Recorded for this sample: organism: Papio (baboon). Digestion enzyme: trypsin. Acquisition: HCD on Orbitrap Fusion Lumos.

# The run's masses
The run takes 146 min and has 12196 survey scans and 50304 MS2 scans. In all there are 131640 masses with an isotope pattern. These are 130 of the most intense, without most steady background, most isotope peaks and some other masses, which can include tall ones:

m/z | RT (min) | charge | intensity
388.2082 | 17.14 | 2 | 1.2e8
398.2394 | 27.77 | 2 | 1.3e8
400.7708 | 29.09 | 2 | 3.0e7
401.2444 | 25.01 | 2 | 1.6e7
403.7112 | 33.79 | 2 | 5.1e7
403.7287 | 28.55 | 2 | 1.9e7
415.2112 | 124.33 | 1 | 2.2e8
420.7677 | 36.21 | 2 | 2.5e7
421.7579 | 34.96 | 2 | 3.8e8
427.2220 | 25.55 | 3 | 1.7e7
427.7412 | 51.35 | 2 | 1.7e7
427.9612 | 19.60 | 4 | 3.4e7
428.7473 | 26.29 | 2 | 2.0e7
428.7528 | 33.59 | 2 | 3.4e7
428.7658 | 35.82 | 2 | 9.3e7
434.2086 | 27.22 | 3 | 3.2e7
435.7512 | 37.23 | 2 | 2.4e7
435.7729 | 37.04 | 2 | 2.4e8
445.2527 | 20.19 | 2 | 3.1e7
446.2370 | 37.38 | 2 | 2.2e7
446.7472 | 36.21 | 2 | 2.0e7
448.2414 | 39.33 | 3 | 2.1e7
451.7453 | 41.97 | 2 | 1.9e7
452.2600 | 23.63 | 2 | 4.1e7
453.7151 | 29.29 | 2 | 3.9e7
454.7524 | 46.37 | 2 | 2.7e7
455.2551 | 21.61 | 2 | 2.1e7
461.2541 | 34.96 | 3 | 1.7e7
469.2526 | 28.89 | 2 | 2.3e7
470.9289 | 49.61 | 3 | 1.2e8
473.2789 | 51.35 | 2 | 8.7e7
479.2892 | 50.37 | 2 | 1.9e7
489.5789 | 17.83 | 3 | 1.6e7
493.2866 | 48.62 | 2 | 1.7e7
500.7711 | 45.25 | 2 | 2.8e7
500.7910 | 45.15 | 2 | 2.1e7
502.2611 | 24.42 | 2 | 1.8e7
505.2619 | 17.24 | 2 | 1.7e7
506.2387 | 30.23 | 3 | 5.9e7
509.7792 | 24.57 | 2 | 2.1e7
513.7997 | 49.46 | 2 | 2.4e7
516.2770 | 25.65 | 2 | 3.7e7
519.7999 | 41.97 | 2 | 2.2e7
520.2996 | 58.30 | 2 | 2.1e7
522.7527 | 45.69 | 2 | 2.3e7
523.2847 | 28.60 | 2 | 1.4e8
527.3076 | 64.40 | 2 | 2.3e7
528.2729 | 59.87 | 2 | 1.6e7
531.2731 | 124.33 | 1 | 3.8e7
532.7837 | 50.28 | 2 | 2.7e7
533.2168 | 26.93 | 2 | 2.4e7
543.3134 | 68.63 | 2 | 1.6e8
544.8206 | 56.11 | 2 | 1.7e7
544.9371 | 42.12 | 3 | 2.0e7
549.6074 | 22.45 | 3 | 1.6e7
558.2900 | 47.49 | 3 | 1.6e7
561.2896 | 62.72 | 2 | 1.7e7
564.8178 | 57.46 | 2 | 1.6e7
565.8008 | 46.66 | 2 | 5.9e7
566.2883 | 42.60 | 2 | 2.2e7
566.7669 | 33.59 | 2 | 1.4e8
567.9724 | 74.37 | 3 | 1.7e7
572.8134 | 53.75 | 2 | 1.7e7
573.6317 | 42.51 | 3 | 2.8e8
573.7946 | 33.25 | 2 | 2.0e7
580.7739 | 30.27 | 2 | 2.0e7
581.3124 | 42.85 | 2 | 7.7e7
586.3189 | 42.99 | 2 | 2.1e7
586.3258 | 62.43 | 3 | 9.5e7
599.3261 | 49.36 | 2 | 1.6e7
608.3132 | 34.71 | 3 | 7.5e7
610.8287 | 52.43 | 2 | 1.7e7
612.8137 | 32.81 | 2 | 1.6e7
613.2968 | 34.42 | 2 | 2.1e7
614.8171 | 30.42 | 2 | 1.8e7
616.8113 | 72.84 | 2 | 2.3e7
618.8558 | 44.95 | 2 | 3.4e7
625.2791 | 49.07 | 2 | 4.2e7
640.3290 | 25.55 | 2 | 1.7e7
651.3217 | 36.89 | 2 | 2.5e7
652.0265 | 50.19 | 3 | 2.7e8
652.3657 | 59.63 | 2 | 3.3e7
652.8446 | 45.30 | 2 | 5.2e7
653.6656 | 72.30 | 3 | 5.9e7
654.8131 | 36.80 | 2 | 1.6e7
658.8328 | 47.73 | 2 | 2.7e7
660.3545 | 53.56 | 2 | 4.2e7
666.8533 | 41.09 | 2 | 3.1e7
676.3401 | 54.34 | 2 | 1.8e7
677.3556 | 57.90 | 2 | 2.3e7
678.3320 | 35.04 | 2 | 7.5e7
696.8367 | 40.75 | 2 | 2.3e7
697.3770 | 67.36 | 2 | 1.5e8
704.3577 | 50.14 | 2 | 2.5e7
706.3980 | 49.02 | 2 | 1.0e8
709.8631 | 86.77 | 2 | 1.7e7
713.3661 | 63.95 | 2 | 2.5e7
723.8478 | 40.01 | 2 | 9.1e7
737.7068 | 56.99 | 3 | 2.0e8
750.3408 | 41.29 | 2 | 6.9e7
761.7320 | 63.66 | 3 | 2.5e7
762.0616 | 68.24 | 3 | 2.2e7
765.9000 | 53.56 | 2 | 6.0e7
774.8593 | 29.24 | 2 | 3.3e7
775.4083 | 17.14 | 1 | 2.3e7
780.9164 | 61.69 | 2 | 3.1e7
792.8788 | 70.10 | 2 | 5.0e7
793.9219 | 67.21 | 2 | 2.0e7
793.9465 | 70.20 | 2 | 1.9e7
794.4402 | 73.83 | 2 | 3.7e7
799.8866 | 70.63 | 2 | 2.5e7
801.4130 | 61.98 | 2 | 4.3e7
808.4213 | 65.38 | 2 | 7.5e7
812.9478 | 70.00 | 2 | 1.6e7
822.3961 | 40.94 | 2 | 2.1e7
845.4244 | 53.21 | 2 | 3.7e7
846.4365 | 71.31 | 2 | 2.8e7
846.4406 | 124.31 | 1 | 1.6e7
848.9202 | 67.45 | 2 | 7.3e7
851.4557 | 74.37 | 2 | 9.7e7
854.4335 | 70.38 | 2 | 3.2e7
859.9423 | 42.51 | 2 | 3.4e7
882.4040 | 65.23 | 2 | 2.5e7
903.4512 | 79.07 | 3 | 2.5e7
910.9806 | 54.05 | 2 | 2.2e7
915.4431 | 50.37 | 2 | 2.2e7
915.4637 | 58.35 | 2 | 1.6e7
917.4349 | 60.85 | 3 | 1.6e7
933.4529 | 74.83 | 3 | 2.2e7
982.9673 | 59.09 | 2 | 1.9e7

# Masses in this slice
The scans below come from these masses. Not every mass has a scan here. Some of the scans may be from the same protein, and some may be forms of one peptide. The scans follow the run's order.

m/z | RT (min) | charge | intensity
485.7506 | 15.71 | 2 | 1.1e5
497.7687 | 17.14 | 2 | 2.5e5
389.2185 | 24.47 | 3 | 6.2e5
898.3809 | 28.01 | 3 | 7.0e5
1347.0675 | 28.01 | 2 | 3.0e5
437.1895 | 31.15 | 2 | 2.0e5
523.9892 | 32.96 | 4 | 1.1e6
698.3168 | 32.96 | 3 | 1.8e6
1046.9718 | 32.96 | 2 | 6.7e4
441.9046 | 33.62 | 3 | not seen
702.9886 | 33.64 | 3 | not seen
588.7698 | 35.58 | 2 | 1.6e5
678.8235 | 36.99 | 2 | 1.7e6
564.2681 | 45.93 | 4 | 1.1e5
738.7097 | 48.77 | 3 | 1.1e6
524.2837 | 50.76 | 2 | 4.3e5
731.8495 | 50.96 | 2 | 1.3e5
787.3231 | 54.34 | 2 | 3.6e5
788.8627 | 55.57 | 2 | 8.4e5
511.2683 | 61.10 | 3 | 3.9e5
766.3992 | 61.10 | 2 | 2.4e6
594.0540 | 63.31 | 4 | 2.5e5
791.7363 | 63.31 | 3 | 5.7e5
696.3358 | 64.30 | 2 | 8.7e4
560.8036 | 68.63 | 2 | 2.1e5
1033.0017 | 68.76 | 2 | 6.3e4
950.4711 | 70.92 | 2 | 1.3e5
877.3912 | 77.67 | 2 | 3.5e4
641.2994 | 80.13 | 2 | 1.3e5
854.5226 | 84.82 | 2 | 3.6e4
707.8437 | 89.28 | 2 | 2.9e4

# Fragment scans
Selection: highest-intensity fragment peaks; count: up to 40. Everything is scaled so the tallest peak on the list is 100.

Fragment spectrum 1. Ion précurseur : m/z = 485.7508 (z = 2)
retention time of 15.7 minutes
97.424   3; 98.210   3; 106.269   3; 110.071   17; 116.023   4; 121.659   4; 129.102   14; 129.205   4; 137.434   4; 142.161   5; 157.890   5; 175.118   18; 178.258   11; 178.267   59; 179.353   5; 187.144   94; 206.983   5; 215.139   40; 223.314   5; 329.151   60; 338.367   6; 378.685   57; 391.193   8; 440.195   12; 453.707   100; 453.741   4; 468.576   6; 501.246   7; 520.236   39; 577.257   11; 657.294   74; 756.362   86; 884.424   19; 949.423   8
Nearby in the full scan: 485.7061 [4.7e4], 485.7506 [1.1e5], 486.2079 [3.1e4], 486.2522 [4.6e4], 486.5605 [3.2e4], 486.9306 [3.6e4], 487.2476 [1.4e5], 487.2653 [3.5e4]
Candidates, best first: {"TIVHESER": "very high, 99%"}
What each peak is:
| m/z | ion |
|---|---|
| 110.071 | H immonium |
| 175.118 | y1 |
| 187.144 | a2 |
| 215.139 | b2 |
| 329.151 | y5++ |
| 378.685 | y6++ |
| 391.193 | y3 |
| 520.236 | y4 |
| 657.294 | y5 |
| 756.362 | y6 |

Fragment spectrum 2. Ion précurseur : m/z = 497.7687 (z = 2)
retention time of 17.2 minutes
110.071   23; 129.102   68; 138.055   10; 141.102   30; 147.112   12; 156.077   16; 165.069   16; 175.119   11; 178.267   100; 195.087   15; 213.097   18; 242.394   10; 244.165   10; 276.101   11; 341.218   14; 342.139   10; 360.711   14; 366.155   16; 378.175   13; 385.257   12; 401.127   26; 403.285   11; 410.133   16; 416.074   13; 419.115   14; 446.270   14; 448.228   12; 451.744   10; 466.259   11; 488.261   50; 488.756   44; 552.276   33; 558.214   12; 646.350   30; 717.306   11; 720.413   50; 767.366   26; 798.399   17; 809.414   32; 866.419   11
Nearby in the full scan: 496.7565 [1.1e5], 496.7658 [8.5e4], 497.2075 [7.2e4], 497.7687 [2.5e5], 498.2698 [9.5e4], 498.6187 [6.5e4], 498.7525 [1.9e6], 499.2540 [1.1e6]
Candidates, best first: {"KGEQGGPPPK": "high, 90%"}
What each peak is:
| m/z | ion |
|---|---|
| 129.102 | y1-H2O |
| 147.112 | y1 |
| 244.165 | y2 |
| 341.218 | y3 |
| 488.756 | precursor-H2O++ |
| 809.414 | y8 |

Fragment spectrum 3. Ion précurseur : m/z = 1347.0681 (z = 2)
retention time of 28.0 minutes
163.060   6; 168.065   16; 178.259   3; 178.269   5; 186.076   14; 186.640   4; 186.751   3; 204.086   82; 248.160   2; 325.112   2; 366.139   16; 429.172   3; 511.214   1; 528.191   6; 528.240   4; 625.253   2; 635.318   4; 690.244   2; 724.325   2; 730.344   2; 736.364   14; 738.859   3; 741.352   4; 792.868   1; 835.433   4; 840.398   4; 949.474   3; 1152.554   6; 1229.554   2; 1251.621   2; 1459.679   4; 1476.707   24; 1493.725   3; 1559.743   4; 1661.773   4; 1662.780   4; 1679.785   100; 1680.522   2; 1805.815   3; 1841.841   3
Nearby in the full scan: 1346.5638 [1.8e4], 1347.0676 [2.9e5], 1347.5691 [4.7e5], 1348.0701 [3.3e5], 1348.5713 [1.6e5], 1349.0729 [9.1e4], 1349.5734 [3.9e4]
Candidates, best first: {"ADNQVN[+1216.4229]VTC[+57.0215]QVTK": "high, 90%"}
What each peak is:
| m/z | ion |
|---|---|
| 168.065 | HexNAc-2H2O oxonium |
| 186.076 | HexNAc-H2O oxonium |
| 204.086 | HexNAc oxonium |
| 248.160 | y2 |
| 366.139 | HexHexNAc oxonium |
| 429.172 | b4 |
| 511.214 | b5-NH3 |
| 528.191 | Hex2HexNAc oxonium |
| 528.240 | b5 |
| 625.253 | b6-NH3 |
| 635.318 | y5 |
| 724.325 | b7-NH3 |
| 736.364 | y6 |
| 738.859 | Y0++ |
| 741.352 | b7 |
| 835.433 | y7 |
| 840.398 | Y1++ |
| 949.474 | y8 |
| 1229.554 | b11 |
| 1476.707 | Y0 |
| 1679.785 | Y1 |

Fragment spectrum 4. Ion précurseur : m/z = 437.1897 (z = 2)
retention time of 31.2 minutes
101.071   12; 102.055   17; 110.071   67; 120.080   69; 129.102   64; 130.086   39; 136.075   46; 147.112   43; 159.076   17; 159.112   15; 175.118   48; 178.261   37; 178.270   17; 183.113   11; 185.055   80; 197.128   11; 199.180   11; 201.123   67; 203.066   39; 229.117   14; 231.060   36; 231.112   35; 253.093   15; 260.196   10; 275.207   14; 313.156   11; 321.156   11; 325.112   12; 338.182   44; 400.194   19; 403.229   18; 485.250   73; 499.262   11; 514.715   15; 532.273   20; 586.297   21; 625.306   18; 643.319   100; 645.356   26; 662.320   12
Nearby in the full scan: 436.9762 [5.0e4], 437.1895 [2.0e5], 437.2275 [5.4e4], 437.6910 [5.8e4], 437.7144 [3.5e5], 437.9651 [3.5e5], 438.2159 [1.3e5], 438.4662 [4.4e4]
Candidates, best first: {"DDGTFYR": "very high, 99%"}
What each peak is:
| m/z | ion |
|---|---|
| 120.080 | F immonium |
| 136.075 | Y immonium |
| 159.076 | int GT |
| 175.118 | y1 |
| 203.066 | a2 |
| 231.060 | b2 |
| 313.156 | y5-H2O++ |
| 321.156 | y2-NH3 |
| 338.182 | y2 |
| 485.250 | y3 |
| 586.297 | y4 |
| 625.306 | y5-H2O |
| 643.319 | y5 |

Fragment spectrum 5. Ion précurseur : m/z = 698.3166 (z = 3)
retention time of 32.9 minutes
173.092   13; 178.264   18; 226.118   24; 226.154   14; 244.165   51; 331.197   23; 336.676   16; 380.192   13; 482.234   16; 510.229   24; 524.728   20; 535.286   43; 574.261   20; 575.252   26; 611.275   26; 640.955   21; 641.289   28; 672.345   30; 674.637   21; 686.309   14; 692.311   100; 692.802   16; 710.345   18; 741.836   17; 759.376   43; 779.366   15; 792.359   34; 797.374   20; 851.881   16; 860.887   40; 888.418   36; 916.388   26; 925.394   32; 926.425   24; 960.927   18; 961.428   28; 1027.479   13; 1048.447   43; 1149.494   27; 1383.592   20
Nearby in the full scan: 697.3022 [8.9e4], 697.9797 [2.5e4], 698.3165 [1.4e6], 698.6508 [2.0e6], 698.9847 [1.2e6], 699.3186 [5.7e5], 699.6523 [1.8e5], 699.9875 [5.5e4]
Candidates, best first: {"ATAEHTVSFTC[+57.0215]ESHGFSPK": "very high, 99%"}
What each peak is:
| m/z | ion |
|---|---|
| 173.092 | b2 |
| 226.118 | b3-H2O |
| 226.154 | y2-H2O |
| 244.165 | y2 |
| 331.197 | y3 |
| 336.676 | y6++ |
| 380.192 | y7++ |
| 482.234 | a5 |
| 510.229 | b5 |
| 524.728 | y9++ |
| 535.286 | y5 |
| 575.252 | y10++ |
| 611.275 | b6 |
| 640.955 | y17+++ |
| 641.289 | y17+++ iso1 |
| 672.345 | y6 |
| 674.637 | y18+++ |
| 710.345 | b7 |
| 741.836 | y13++ |
| 759.376 | y7 |
| 779.366 | b8-H2O |
| 792.359 | y14++ |
| 797.374 | b8 |
| 851.881 | y15-H2O++ |
| 860.887 | y15++ |
| 888.418 | y8 |
| 916.388 | b17-H2O++ |
| 925.394 | b17++ |
| 960.927 | y17++ |
| 961.428 | y17++ iso1 |
| 1027.479 | b10-H2O |
| 1048.447 | y9 |
| 1149.494 | y10 |
| 1383.592 | y12 |

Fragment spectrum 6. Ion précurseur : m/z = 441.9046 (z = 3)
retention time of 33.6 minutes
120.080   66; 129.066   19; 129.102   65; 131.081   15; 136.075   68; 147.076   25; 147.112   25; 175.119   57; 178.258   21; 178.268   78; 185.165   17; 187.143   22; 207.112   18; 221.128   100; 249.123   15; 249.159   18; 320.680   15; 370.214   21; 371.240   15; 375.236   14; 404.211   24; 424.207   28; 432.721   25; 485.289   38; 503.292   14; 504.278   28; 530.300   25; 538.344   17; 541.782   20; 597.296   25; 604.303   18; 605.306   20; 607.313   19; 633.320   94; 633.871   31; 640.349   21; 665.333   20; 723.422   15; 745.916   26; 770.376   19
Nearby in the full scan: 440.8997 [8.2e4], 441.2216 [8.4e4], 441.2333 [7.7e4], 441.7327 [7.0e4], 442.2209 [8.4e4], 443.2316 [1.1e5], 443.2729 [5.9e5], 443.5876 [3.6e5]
Candidates, best first: {"LQVDEVHQLSR": "very high, 99%"}
What each peak is:
| m/z | ion |
|---|---|
| 175.119 | y1 |
| 320.680 | y5++ |
| 370.214 | y6++ |
| 375.236 | y3 |
| 404.211 | y10+++ |
| 503.292 | y4 |
| 541.782 | y9++ |
| 597.296 | y10-NH3++ |
| 640.349 | y5 |

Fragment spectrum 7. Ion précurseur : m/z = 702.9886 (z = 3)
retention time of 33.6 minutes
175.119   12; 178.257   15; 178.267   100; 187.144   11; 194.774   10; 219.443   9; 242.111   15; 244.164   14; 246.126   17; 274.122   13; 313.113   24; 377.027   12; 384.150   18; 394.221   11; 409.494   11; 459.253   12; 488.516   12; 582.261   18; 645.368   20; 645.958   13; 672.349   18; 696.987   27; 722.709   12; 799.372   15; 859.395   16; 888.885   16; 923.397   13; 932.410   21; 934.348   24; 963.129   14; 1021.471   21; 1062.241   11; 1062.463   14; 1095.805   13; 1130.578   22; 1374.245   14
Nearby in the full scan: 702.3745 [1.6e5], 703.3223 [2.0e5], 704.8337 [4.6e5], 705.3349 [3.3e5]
Candidates, best first: {"ATAEHTVSFTC[+57.0215]E[+14.0157]SHGFSPK": "low, 40%", "another sequence or form": "low, 60%"}
What each peak is:
| m/z | ion |
|---|---|
| 244.164 | y2 |
| 582.261 | y10++ |
| 672.349 | y6 |
| 696.987 | precursor-H2O+++ |
| 799.372 | y14++ |
| 859.395 | y15-NH3++ |
| 888.885 | b16++ |
| 923.397 | b17-H2O++ |
| 932.410 | b17++ |
| 1062.463 | y9 |

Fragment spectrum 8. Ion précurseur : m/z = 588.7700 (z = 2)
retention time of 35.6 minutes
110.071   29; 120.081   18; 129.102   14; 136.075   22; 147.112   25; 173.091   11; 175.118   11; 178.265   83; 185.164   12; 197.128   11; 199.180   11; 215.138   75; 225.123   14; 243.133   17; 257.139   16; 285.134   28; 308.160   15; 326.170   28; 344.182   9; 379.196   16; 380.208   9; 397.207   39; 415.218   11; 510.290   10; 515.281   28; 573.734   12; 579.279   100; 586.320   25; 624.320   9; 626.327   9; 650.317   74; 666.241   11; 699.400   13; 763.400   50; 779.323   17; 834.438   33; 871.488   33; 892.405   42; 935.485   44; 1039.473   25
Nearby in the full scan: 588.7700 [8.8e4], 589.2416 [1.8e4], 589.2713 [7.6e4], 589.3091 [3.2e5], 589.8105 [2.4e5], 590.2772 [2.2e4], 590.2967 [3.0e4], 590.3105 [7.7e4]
Candidates, best first: no confident match

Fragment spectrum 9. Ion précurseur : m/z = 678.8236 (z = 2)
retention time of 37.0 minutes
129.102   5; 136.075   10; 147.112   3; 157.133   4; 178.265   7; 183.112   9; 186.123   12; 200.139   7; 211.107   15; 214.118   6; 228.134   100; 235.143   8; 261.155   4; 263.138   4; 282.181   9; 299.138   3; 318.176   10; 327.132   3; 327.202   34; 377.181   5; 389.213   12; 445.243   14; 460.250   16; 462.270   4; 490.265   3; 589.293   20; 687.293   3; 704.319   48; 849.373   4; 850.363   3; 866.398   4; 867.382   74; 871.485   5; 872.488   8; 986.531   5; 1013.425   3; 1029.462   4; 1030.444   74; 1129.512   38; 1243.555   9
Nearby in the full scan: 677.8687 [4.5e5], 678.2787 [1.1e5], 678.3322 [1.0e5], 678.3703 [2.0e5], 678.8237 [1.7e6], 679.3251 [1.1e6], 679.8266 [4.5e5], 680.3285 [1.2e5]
Candidates, best first: unassigned

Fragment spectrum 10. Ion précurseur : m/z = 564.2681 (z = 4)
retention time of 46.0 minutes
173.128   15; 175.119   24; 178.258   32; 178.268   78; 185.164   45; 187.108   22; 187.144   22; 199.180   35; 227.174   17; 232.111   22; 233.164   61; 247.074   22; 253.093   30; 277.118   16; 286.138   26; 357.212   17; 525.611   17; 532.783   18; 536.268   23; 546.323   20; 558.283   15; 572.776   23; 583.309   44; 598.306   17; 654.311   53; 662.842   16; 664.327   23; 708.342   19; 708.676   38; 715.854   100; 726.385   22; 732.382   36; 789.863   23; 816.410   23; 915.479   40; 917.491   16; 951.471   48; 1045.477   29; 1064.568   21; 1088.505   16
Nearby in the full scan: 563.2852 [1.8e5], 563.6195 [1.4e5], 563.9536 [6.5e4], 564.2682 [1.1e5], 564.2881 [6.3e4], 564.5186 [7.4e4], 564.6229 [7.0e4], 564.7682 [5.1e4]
Candidates, best first: {"MDQDKDDQITLEEFKEAAK": "high, 90%"}
What each peak is:
| m/z | ion |
|---|---|
| 247.074 | b2 |
| 532.783 | y9++ |
| 546.323 | y5 |
| 583.309 | y10++ |
| 708.342 | y18+++ |
| 708.676 | y18+++ iso1 |
| 951.471 | y8 |
| 1045.477 | b18-H2O++ |
| 1064.568 | y9 |

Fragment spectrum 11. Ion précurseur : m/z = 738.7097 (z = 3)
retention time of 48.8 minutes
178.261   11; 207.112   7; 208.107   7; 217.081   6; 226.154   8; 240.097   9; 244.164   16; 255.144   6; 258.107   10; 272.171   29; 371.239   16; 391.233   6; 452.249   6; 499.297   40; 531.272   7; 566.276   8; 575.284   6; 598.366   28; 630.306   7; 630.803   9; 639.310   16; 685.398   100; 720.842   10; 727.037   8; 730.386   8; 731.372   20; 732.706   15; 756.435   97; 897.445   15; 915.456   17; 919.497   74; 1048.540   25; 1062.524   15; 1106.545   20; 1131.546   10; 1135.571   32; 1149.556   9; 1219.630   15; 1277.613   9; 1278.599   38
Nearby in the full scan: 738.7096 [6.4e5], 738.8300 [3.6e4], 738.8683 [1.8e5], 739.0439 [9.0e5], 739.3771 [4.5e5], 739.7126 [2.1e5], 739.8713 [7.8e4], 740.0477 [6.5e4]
Candidates, best first: {"QPAPKPEPSFSEYASVQVPR": "high, 90%"}
What each peak is:
| m/z | ion |
|---|---|
| 208.107 | b2-H2O |
| 217.081 | int SE |
| 226.154 | int PK |
| 255.144 | y2-NH3 |
| 272.171 | y2 |
| 371.239 | y3 |
| 452.249 | int PKPE |
| 499.297 | y4 |
| 531.272 | b10-H2O++ |
| 575.284 | b11-NH3++ |
| 598.366 | y5 |
| 639.310 | b12-H2O++ |
| 685.398 | y6 |
| 720.842 | b13-H2O++ |
| 730.386 | b7-H2O |
| 731.372 | b7-NH3 |
| 732.706 | precursor-H2O+++ |
| 756.435 | y7 |
| 915.456 | b9-NH3 |
| 919.497 | y8 |
| 1048.540 | y9 |
| 1062.524 | b10-NH3 |
| 1135.571 | y10 |
| 1149.556 | b11-NH3 |
| 1277.613 | b12-H2O |
| 1278.599 | b12-NH3 |

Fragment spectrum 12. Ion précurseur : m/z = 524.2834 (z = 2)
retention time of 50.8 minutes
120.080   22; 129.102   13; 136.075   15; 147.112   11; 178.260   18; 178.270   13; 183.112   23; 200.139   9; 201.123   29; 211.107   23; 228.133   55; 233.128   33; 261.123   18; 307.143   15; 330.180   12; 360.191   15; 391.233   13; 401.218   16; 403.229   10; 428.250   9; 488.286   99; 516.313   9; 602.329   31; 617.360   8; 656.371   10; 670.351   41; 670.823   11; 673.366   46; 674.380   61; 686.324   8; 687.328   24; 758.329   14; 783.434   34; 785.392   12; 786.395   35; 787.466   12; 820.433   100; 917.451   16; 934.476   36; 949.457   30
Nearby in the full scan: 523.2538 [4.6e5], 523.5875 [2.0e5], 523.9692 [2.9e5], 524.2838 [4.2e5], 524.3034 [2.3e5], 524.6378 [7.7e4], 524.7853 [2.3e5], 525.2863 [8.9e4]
Candidates, best first: {"LNFANPPFK": "very high, 99%"}
What each peak is:
| m/z | ion |
|---|---|
| 120.080 | F immonium |
| 129.102 | y1-H2O |
| 147.112 | y1 |
| 200.139 | a2 |
| 211.107 | b2-NH3 |
| 228.133 | b2 |
| 391.233 | y3 |
| 488.286 | y4 |
| 602.329 | y5 |
| 673.366 | y6 |
| 820.433 | y7 |
| 917.451 | y8-NH3 |
| 934.476 | y8 |
Probable co-eluting peptide: KQNLGELIGTLNAAK (3+, m/z 523.97): y4 403.229, y5 516.313, y6 617.360, b6 670.351, y7 674.380, b7 783.434, y8 787.466

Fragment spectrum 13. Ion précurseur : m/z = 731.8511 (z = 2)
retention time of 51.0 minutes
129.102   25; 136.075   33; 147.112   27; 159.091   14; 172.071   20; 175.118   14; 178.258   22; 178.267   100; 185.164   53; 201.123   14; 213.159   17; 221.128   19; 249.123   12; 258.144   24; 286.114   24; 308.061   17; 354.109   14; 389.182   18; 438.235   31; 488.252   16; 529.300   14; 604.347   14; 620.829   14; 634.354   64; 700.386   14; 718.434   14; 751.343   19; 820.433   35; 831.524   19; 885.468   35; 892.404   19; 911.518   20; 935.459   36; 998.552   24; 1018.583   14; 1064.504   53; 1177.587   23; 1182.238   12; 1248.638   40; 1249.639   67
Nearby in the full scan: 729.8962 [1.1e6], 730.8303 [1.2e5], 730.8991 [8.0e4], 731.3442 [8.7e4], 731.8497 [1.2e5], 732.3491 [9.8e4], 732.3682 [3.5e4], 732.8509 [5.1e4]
Candidates, best first: {"GNNLEDWPVYQK": "very high, 99%"}
What each peak is:
| m/z | ion |
|---|---|
| 129.102 | y1-H2O |
| 136.075 | Y immonium |
| 147.112 | y1 |
| 159.091 | W immonium |
| 172.071 | b2 |
| 258.144 | y2-NH3 |
| 286.114 | b3 |
| 438.235 | y3 |
| 488.252 | int PVYQ |
| 634.354 | y5 |
| 820.433 | y6 |
| 935.459 | y7 |
| 1064.504 | y8 |
| 1177.587 | y9 |

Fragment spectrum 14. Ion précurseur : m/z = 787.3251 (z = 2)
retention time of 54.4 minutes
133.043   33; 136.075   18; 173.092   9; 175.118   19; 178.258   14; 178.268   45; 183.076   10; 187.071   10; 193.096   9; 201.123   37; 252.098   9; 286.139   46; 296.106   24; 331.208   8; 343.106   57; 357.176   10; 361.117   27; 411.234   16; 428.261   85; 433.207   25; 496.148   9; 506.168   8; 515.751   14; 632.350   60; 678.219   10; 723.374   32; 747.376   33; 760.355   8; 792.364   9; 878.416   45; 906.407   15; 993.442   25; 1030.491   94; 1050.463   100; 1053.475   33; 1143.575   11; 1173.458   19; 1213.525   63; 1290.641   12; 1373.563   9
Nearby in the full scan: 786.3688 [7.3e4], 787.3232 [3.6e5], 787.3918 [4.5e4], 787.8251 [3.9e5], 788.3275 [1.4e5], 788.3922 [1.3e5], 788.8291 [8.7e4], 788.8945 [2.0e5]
Candidates, best first: {"EAC[+57.0215]YGDMDGFPGVR": "very high, 99%"}
What each peak is:
| m/z | ion |
|---|---|
| 133.043 | C(cam) immonium |
| 136.075 | Y immonium |
| 173.092 | a2 |
| 175.118 | y1 |
| 183.076 | b2-H2O |
| 331.208 | y3 |
| 343.106 | b3-H2O |
| 361.117 | b3 |
| 411.234 | y4-NH3 |
| 428.261 | y4 |
| 496.148 | int C[+57.0215]YGD |
| 506.168 | b4-H2O |
| 632.350 | y6 |
| 678.219 | b6-H2O |
| 747.376 | y7 |
| 878.416 | y8 |
| 993.442 | y9 |
| 1050.463 | y10 |
| 1213.525 | y11 |
| 1373.563 | y12 |

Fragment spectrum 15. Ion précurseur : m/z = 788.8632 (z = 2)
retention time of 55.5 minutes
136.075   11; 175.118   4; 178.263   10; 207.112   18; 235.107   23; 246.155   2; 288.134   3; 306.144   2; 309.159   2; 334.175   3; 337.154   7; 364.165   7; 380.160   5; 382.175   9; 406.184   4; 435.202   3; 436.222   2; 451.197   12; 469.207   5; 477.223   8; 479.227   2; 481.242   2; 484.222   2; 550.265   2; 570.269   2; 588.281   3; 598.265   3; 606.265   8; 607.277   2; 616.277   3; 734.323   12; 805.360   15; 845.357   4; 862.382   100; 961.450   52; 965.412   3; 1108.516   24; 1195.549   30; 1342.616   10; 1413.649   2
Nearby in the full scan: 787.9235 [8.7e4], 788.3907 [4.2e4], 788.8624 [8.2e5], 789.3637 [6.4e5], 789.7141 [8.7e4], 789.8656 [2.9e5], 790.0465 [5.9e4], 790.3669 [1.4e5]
Candidates, best first: {"YAFSFVGAQEAC[+57.0215]AR": "very high, 99%"}
What each peak is:
| m/z | ion |
|---|---|
| 136.075 | Y immonium |
| 175.118 | y1 |
| 207.112 | a2 |
| 235.107 | b2 |
| 246.155 | y2 |
| 288.134 | int AFS-H2O |
| 306.144 | int AFS |
| 334.175 | int SFV |
| 364.165 | b3-H2O |
| 382.175 | b3 |
| 406.184 | y3 |
| 451.197 | b4-H2O |
| 469.207 | b4 |
| 477.223 | y4 |
| 481.242 | int FSFV |
| 588.281 | a5 |
| 598.265 | b5-H2O |
| 606.265 | y5 |
| 616.277 | b5 |
| 734.323 | y6 |
| 805.360 | y7 |
| 845.357 | y8-NH3 |
| 862.382 | y8 |
| 961.450 | y9 |
| 1108.516 | y10 |
| 1195.549 | y11 |
| 1342.616 | y12 |
| 1413.649 | y13 |

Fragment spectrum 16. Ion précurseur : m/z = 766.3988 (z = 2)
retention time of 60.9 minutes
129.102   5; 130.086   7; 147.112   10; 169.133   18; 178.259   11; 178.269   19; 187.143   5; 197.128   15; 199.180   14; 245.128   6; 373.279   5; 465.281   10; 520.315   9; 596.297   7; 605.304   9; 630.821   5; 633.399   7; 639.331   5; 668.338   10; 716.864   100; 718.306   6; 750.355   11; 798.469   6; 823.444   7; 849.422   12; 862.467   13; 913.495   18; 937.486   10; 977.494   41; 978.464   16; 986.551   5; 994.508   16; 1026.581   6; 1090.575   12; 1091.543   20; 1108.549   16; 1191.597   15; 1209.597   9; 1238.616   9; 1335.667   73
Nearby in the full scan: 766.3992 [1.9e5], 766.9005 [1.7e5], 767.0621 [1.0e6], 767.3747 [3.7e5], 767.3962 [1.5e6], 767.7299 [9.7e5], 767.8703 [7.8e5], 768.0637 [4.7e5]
Candidates, best first: {"VPPFLEVTQQSMR": "very high, 99%"}
What each peak is:
| m/z | ion |
|---|---|
| 169.133 | a2 |
| 197.128 | b2 |
| 245.128 | int PF |
| 668.338 | y11++ |
| 716.864 | y12++ |
| 750.355 | y6 |
| 849.422 | y7 |
| 978.464 | y8 |
| 1091.543 | y9 |
| 1238.616 | y10 |
| 1335.667 | y11 |
Probable co-eluting peptide: IITHPNFNGNTLDNDIM[+15.9949]LIK (3+, m/z 767.06): y1 147.112, y3 373.279, b4 465.281, y4 520.315, y5 633.399, b7 823.444, y7 862.467, b8 937.486, y8 977.494, b9 994.508, y9 1090.575, b10 1108.549, b11 1209.597

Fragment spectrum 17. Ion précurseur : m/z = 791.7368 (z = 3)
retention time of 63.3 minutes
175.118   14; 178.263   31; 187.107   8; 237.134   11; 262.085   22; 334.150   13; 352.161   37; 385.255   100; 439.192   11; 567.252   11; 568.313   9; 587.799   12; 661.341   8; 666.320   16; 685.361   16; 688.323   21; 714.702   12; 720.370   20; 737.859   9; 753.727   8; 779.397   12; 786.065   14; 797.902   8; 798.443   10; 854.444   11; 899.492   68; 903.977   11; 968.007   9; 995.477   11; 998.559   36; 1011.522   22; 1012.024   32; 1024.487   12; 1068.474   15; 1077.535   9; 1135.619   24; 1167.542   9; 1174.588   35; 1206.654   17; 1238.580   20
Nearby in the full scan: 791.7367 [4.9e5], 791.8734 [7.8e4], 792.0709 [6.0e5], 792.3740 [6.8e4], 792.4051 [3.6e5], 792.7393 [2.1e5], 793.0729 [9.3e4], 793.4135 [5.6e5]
Candidates, best first: {"DVHSQVIC[+57.0215]EVAHVTLQGDPLR": "very high, 99%"}
What each peak is:
| m/z | ion |
|---|---|
| 175.118 | y1 |
| 187.107 | a2 |
| 237.134 | int VH |
| 334.150 | b3-H2O |
| 352.161 | b3 |
| 385.255 | y3 |
| 439.192 | b4 |
| 567.252 | b5 |
| 568.313 | y10++ |
| 666.320 | b6 |
| 685.361 | y6 |
| 688.323 | b12++ |
| 720.370 | y19+++ |
| 737.859 | b13++ |
| 779.397 | b7 |
| 786.065 | precursor-NH3+++ |
| 797.902 | y14++ |
| 798.443 | y7 |
| 854.444 | y15++ |
| 899.492 | y8 |
| 903.977 | y16++ |
| 968.007 | y17++ |
| 998.559 | y9 |
| 1011.522 | y18++ |
| 1012.024 | y18++ iso1 |
| 1068.474 | b9 |
| 1135.619 | y10 |
| 1167.542 | b10 |
| 1206.654 | y11 |
| 1238.580 | b11 |

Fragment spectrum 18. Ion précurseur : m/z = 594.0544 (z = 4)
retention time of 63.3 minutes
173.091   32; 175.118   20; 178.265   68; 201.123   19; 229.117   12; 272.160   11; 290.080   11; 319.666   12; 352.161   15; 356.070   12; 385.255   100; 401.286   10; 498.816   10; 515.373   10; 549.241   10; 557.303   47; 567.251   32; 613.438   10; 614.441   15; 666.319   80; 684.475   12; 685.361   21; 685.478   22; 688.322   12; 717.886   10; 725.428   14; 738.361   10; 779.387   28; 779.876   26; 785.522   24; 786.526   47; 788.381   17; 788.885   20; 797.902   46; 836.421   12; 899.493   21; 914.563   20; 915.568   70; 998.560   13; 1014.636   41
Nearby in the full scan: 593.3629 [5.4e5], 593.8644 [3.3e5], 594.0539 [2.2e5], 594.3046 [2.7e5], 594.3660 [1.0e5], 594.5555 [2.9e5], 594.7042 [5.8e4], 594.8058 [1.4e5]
The same neutral mass as scan 17, in a different charge state and at about the same time. Recurring here: scan 17's b6, b12++, y1, y3, y6, y8, y9 and y14++.
Candidates, best first: {"DVHSQVIC[+57.0215]EVAHVTLQGDPLR": "very high, 99%"}
What each peak is:
| m/z | ion |
|---|---|
| 175.118 | y1 |
| 201.123 | int VT |
| 229.117 | int EV |
| 290.080 | int C[+57.0215]E |
| 352.161 | b3 |
| 385.255 | y3 |
| 549.241 | b5-H2O |
| 557.303 | y5 |
| 567.251 | b5 |
| 666.319 | b6 |
| 685.361 | y6 |
| 688.322 | b12++ |
| 717.886 | y13++ |
| 788.381 | b14++ |
| 788.885 | b14++ iso1 |
| 797.902 | y14++ |
| 899.493 | y8 |
| 998.560 | y9 |
Probable co-eluting peptide: TAVETAVLLLR (2+, m/z 593.36): b2 173.091, b3 272.160, y3 401.286, y5 613.438, y6 684.475, y7 785.522, y8 914.563

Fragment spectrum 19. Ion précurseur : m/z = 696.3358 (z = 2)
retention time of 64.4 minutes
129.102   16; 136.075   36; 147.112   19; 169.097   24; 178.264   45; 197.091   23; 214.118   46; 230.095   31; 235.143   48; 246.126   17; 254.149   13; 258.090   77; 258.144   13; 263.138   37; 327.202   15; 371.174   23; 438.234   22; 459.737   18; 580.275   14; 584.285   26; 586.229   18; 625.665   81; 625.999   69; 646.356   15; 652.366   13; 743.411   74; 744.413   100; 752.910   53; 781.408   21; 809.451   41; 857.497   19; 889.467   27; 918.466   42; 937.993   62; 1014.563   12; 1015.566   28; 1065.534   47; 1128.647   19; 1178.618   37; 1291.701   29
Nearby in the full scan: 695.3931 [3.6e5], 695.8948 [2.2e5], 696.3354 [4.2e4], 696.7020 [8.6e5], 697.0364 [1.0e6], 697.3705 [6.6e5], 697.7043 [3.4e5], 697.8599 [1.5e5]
Candidates, best first: {"[-17.0265]-QSC[+57.0215]NILISTMNK": "high, 90%"}
What each peak is:
| m/z | ion |
|---|---|
| 129.102 | y1-H2O |
| 147.112 | y1 |
| 580.275 | y5 |
| 586.229 | b5 |
| 1015.566 | y9-H2O |
Probable co-eluting peptide: VNPC[+57.0215]IGGVILFHETLYQK (3+, m/z 696.70): b2 214.118, y3 438.234, b5 584.285, y5 652.366, y6 781.408, y7 918.466, y8 1065.534, y9 1178.618, y10 1291.701

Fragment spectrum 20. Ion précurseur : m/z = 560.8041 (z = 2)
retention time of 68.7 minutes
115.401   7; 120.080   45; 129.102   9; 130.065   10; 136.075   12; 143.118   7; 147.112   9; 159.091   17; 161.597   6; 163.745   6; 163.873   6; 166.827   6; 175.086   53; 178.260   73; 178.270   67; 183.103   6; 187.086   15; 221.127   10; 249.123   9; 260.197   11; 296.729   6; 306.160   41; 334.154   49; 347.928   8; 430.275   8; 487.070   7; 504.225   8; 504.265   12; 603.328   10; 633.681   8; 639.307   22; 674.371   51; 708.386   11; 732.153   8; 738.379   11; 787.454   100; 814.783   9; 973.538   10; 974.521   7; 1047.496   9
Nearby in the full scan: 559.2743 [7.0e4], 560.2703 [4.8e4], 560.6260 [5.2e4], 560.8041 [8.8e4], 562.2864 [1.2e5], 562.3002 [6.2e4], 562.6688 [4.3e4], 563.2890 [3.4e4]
Candidates, best first: {"FWLAVEDLK": "very high, 99%"}
What each peak is:
| m/z | ion |
|---|---|
| 120.080 | F immonium |
| 129.102 | y1-H2O |
| 147.112 | y1 |
| 159.091 | W immonium |
| 260.197 | y2 |
| 306.160 | a2 |
| 334.154 | b2 |
| 504.265 | y4 |
| 603.328 | y5 |
| 674.371 | y6 |
| 787.454 | y7 |
| 973.538 | y8 |

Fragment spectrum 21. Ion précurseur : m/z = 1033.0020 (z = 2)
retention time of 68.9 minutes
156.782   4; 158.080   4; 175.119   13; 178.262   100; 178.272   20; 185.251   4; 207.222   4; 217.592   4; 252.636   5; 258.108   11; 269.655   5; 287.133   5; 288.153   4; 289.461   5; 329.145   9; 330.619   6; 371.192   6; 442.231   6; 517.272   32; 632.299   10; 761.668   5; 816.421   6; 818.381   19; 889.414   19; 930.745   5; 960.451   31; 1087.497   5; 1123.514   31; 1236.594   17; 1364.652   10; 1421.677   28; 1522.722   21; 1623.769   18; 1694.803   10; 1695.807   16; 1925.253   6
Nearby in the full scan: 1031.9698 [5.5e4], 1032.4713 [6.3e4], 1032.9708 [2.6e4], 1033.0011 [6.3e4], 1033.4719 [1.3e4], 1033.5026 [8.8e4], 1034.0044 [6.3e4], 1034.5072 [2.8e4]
Candidates, best first: {"GAEIATTGQLYAAWDGGLDR": "very high, 99%"}
What each peak is:
| m/z | ion |
|---|---|
| 175.119 | y1 |
| 258.108 | b3 |
| 287.133 | int TGQ |
| 371.192 | b4 |
| 442.231 | b5 |
| 517.272 | y5 |
| 632.299 | y6 |
| 818.381 | y7 |
| 889.414 | y8 |
| 960.451 | y9 |
| 1123.514 | y10 |
| 1236.594 | y11 |
| 1364.652 | y12 |
| 1421.677 | y13 |
| 1522.722 | y14 |
| 1623.769 | y15 |
| 1694.803 | y16 |
| 1695.807 | y16 iso1 |

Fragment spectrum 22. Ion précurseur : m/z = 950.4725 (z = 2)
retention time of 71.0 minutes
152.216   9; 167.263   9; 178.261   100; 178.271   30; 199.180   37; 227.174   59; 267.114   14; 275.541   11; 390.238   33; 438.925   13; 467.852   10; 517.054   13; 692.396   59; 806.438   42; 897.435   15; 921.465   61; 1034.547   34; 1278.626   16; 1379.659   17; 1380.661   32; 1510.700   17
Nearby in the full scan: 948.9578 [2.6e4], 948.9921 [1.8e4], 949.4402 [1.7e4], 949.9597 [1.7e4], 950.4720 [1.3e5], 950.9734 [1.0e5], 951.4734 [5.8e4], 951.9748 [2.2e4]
Candidates, best first: {"ILYMTDEIN[+0.9840]NPSFTIK": "high, 95%"}
What each peak is:
| m/z | ion |
|---|---|
| 199.180 | a2 |
| 227.174 | b2 |
| 390.238 | b3 |
| 692.396 | y6 |
| 806.438 | y7 |
| 921.465 | y8 |
| 1034.547 | y9 |
| 1278.626 | y11 |
| 1379.659 | y12 |
| 1510.700 | y13 |

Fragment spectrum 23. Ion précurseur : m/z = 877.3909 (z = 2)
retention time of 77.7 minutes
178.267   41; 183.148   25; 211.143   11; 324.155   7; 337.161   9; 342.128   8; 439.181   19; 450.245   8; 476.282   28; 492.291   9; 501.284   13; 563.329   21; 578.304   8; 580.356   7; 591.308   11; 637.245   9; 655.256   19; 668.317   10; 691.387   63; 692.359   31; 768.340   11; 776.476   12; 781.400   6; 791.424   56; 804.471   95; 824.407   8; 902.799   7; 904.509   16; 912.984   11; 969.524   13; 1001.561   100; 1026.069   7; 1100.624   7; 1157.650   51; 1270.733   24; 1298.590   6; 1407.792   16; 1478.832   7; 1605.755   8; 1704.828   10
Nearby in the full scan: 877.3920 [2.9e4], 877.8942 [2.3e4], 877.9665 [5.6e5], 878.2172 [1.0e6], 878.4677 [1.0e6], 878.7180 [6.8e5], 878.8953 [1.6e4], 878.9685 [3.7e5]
Candidates, best first: {"LSEEETEELMAWMR": "low, 60%", "another sequence or form": "low, 40%"}
What each peak is:
| m/z | ion |
|---|---|
| 768.340 | y12-H2O++ |
Probable co-eluting peptide: LIQHAQIPPEDSEIITNMAHLGVPIVTDSTLR (4+, m/z 877.97): y4 476.282, b4 492.291, b5 563.329, y5 591.308, b6 691.387, y6 692.359, y7 791.424, b7 804.471, y8 904.509, y9 1001.561, y10 1100.624, y11 1157.650, y12 1270.733, y13 1407.792, y14 1478.832

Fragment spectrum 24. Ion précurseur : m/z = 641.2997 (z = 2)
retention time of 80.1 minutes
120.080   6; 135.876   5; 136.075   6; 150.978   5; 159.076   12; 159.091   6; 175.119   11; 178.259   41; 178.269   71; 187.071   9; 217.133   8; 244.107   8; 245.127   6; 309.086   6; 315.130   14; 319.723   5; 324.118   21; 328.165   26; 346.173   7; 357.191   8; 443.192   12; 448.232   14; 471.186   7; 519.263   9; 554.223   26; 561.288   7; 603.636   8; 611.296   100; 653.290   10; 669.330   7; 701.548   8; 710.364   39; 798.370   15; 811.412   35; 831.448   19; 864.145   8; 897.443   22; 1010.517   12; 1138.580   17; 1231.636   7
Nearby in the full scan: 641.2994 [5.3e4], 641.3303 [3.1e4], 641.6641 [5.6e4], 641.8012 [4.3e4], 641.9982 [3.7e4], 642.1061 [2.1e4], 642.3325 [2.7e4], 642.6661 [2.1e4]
Candidates, best first: {"[-17.0265]-QDPFTVYMAAR": "very high, 99%"}
What each peak is:
| m/z | ion |
|---|---|
| 120.080 | F immonium |
| 136.075 | Y immonium |
| 175.119 | y1 |
| 217.133 | int PF-CO |
| 245.127 | int PF |
| 324.118 | b3 |
| 328.165 | int PFT-H2O |
| 346.173 | int PFT |
| 443.192 | a4 |
| 448.232 | y4 |
| 471.186 | b4 |
| 519.263 | y9-H2O++ |
| 554.223 | b5-H2O |
| 611.296 | y5 |
| 653.290 | b6-H2O |
| 710.364 | y6 |
| 811.412 | y7 |

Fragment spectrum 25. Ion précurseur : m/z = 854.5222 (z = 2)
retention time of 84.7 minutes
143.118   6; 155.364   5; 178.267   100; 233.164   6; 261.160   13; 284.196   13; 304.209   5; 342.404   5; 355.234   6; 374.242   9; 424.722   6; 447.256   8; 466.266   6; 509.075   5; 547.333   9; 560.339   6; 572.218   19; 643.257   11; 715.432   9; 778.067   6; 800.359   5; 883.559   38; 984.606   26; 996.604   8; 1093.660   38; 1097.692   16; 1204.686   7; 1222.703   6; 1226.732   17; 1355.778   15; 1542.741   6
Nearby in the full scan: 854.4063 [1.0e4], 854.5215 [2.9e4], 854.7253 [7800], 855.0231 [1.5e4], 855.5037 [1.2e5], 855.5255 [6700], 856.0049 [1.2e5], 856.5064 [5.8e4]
Candidates, best first: {"LFLLQPPLAPSGLTLK": "high, 90%"}
What each peak is:
| m/z | ion |
|---|---|
| 233.164 | a2 |
| 261.160 | b2 |
| 374.242 | b3 |
| 466.266 | int PLAPS |
| 547.333 | y11++ |
| 715.432 | y7 |
| 996.604 | y10 |
| 1093.660 | y11 |
| 1204.686 | y12-NH3 |
Probable co-eluting peptide: GLLAEELTPLILATQK (2+, m/z 855.51): b3 284.196, b4 355.234, y4 447.256, y5 560.339, y8 883.559, y9 984.606, y10 1097.692, y11 1226.732, y12 1355.778

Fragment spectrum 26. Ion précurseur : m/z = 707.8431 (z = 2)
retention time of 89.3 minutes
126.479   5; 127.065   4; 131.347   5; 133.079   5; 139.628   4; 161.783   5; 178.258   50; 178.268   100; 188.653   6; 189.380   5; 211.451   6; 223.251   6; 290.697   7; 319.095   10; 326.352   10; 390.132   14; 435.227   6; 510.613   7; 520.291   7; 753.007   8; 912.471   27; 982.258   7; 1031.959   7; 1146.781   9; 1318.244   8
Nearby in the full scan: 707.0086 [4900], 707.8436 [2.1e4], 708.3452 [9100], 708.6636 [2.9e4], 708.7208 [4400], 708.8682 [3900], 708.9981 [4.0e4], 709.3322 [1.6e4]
Candidates, best first: {"[+42.0106]-M[+15.9949]EAIWLYQFR": "high, 90%"}
What each peak is:
| m/z | ion |
|---|---|
| 319.095 | b2 |
| 390.132 | b3 |
| 912.471 | y6 |

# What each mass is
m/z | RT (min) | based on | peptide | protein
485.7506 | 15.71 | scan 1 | TIVHESER | COPS4
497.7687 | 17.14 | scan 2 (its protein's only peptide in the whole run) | KGEQGGPPPK | EIF2B4 (rests on one peptide)
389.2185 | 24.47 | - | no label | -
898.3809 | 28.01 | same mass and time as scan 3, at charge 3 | ADNQVN[+1216.4229]VTC[+57.0215]QVTK | Ig-like domain-containing protein (A0A8I5N554)
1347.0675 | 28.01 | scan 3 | ADNQVN[+1216.4229]VTC[+57.0215]QVTK | Ig-like domain-containing protein (A0A8I5N554)
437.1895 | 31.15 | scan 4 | DDGTFYR | RGS7
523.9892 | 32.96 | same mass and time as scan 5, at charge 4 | ATAEHTVSFTC[+57.0215]ESHGFSPK | a variant or close relative of Ig-like domain-containing protein (A0A8I5N554)
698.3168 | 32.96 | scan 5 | ATAEHTVSFTC[+57.0215]ESHGFSPK | a variant or close relative of Ig-like domain-containing protein (A0A8I5N554)
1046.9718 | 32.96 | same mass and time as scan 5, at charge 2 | ATAEHTVSFTC[+57.0215]ESHGFSPK | a variant or close relative of Ig-like domain-containing protein (A0A8I5N554)
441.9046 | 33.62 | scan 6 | LQVDEVHQLSR | DIABLO
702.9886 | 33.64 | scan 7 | ATAEHTVSFTC[+57.0215]E[+14.0157]SHGFSPK (only a guess) | a variant or close relative of Ig-like domain-containing protein (A0A8I5N554), if the peptide is right
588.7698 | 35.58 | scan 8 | no label | -
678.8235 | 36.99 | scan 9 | no label | -
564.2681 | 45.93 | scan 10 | MDQDKDDQITLEEFKEAAK | HPCAL4
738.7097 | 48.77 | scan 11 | QPAPKPEPSFSEYASVQVPR | Ig-like domain-containing protein (A0A8I5N554)
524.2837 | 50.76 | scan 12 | LNFANPPFK | MAP2K4
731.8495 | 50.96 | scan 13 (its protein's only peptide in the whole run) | GNNLEDWPVYQK | CD82 (rests on one peptide)
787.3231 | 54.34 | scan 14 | EAC[+57.0215]YGDMDGFPGVR | BCAN
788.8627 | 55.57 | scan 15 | YAFSFVGAQEAC[+57.0215]AR | BCAN
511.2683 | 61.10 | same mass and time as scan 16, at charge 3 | VPPFLEVTQQSMR | Ig-like domain-containing protein (A0A8I5N554)
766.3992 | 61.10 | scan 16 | VPPFLEVTQQSMR | Ig-like domain-containing protein (A0A8I5N554)
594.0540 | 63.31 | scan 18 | DVHSQVIC[+57.0215]EVAHVTLQGDPLR | Ig-like domain-containing protein (A0A8I5N554)
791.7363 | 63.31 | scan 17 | DVHSQVIC[+57.0215]EVAHVTLQGDPLR | Ig-like domain-containing protein (A0A8I5N554)
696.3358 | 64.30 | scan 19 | [-17.0265]-QSC[+57.0215]NILISTMNK | DCTN1
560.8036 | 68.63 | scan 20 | FWLAVEDLK | RGS7
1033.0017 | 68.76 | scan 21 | GAEIATTGQLYAAWDGGLDR | BCAN
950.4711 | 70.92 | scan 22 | ILYMTDEIN[+0.9840]NPSFTIK | MT-CO2
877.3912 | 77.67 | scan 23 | LSEEETEELMAWMR (uncertain) | TRAP1, if the peptide is right
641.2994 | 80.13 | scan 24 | [-17.0265]-QDPFTVYMAAR | ATP6V1H
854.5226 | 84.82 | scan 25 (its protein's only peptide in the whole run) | LFLLQPPLAPSGLTLK | RHBDD2 (rests on one peptide)
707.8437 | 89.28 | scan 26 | [+42.0106]-M[+15.9949]EAIWLYQFR | RAB39B

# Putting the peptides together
- Scans 3, 5, 11, 16, 17 and 18: 5 peptides of Ig-like domain-containing protein (A0A8I5N554, Papio anubis) or of its close relatives. Scan 7 may belong here too.
- Scans 4 and 20: 2 peptides of Regulator of G protein signaling 7 (RGS7, A0A2I3LQE7, Papio anubis). These scans cover residues 103-109 and 362-370 of its 487 residues.
- Scans 14, 15 and 21: 3 peptides of Brevican core protein (BCAN, A0A096NDK6, Papio anubis). These scans cover residues 213-226, 267-280 and 326-345 of its 962 residues.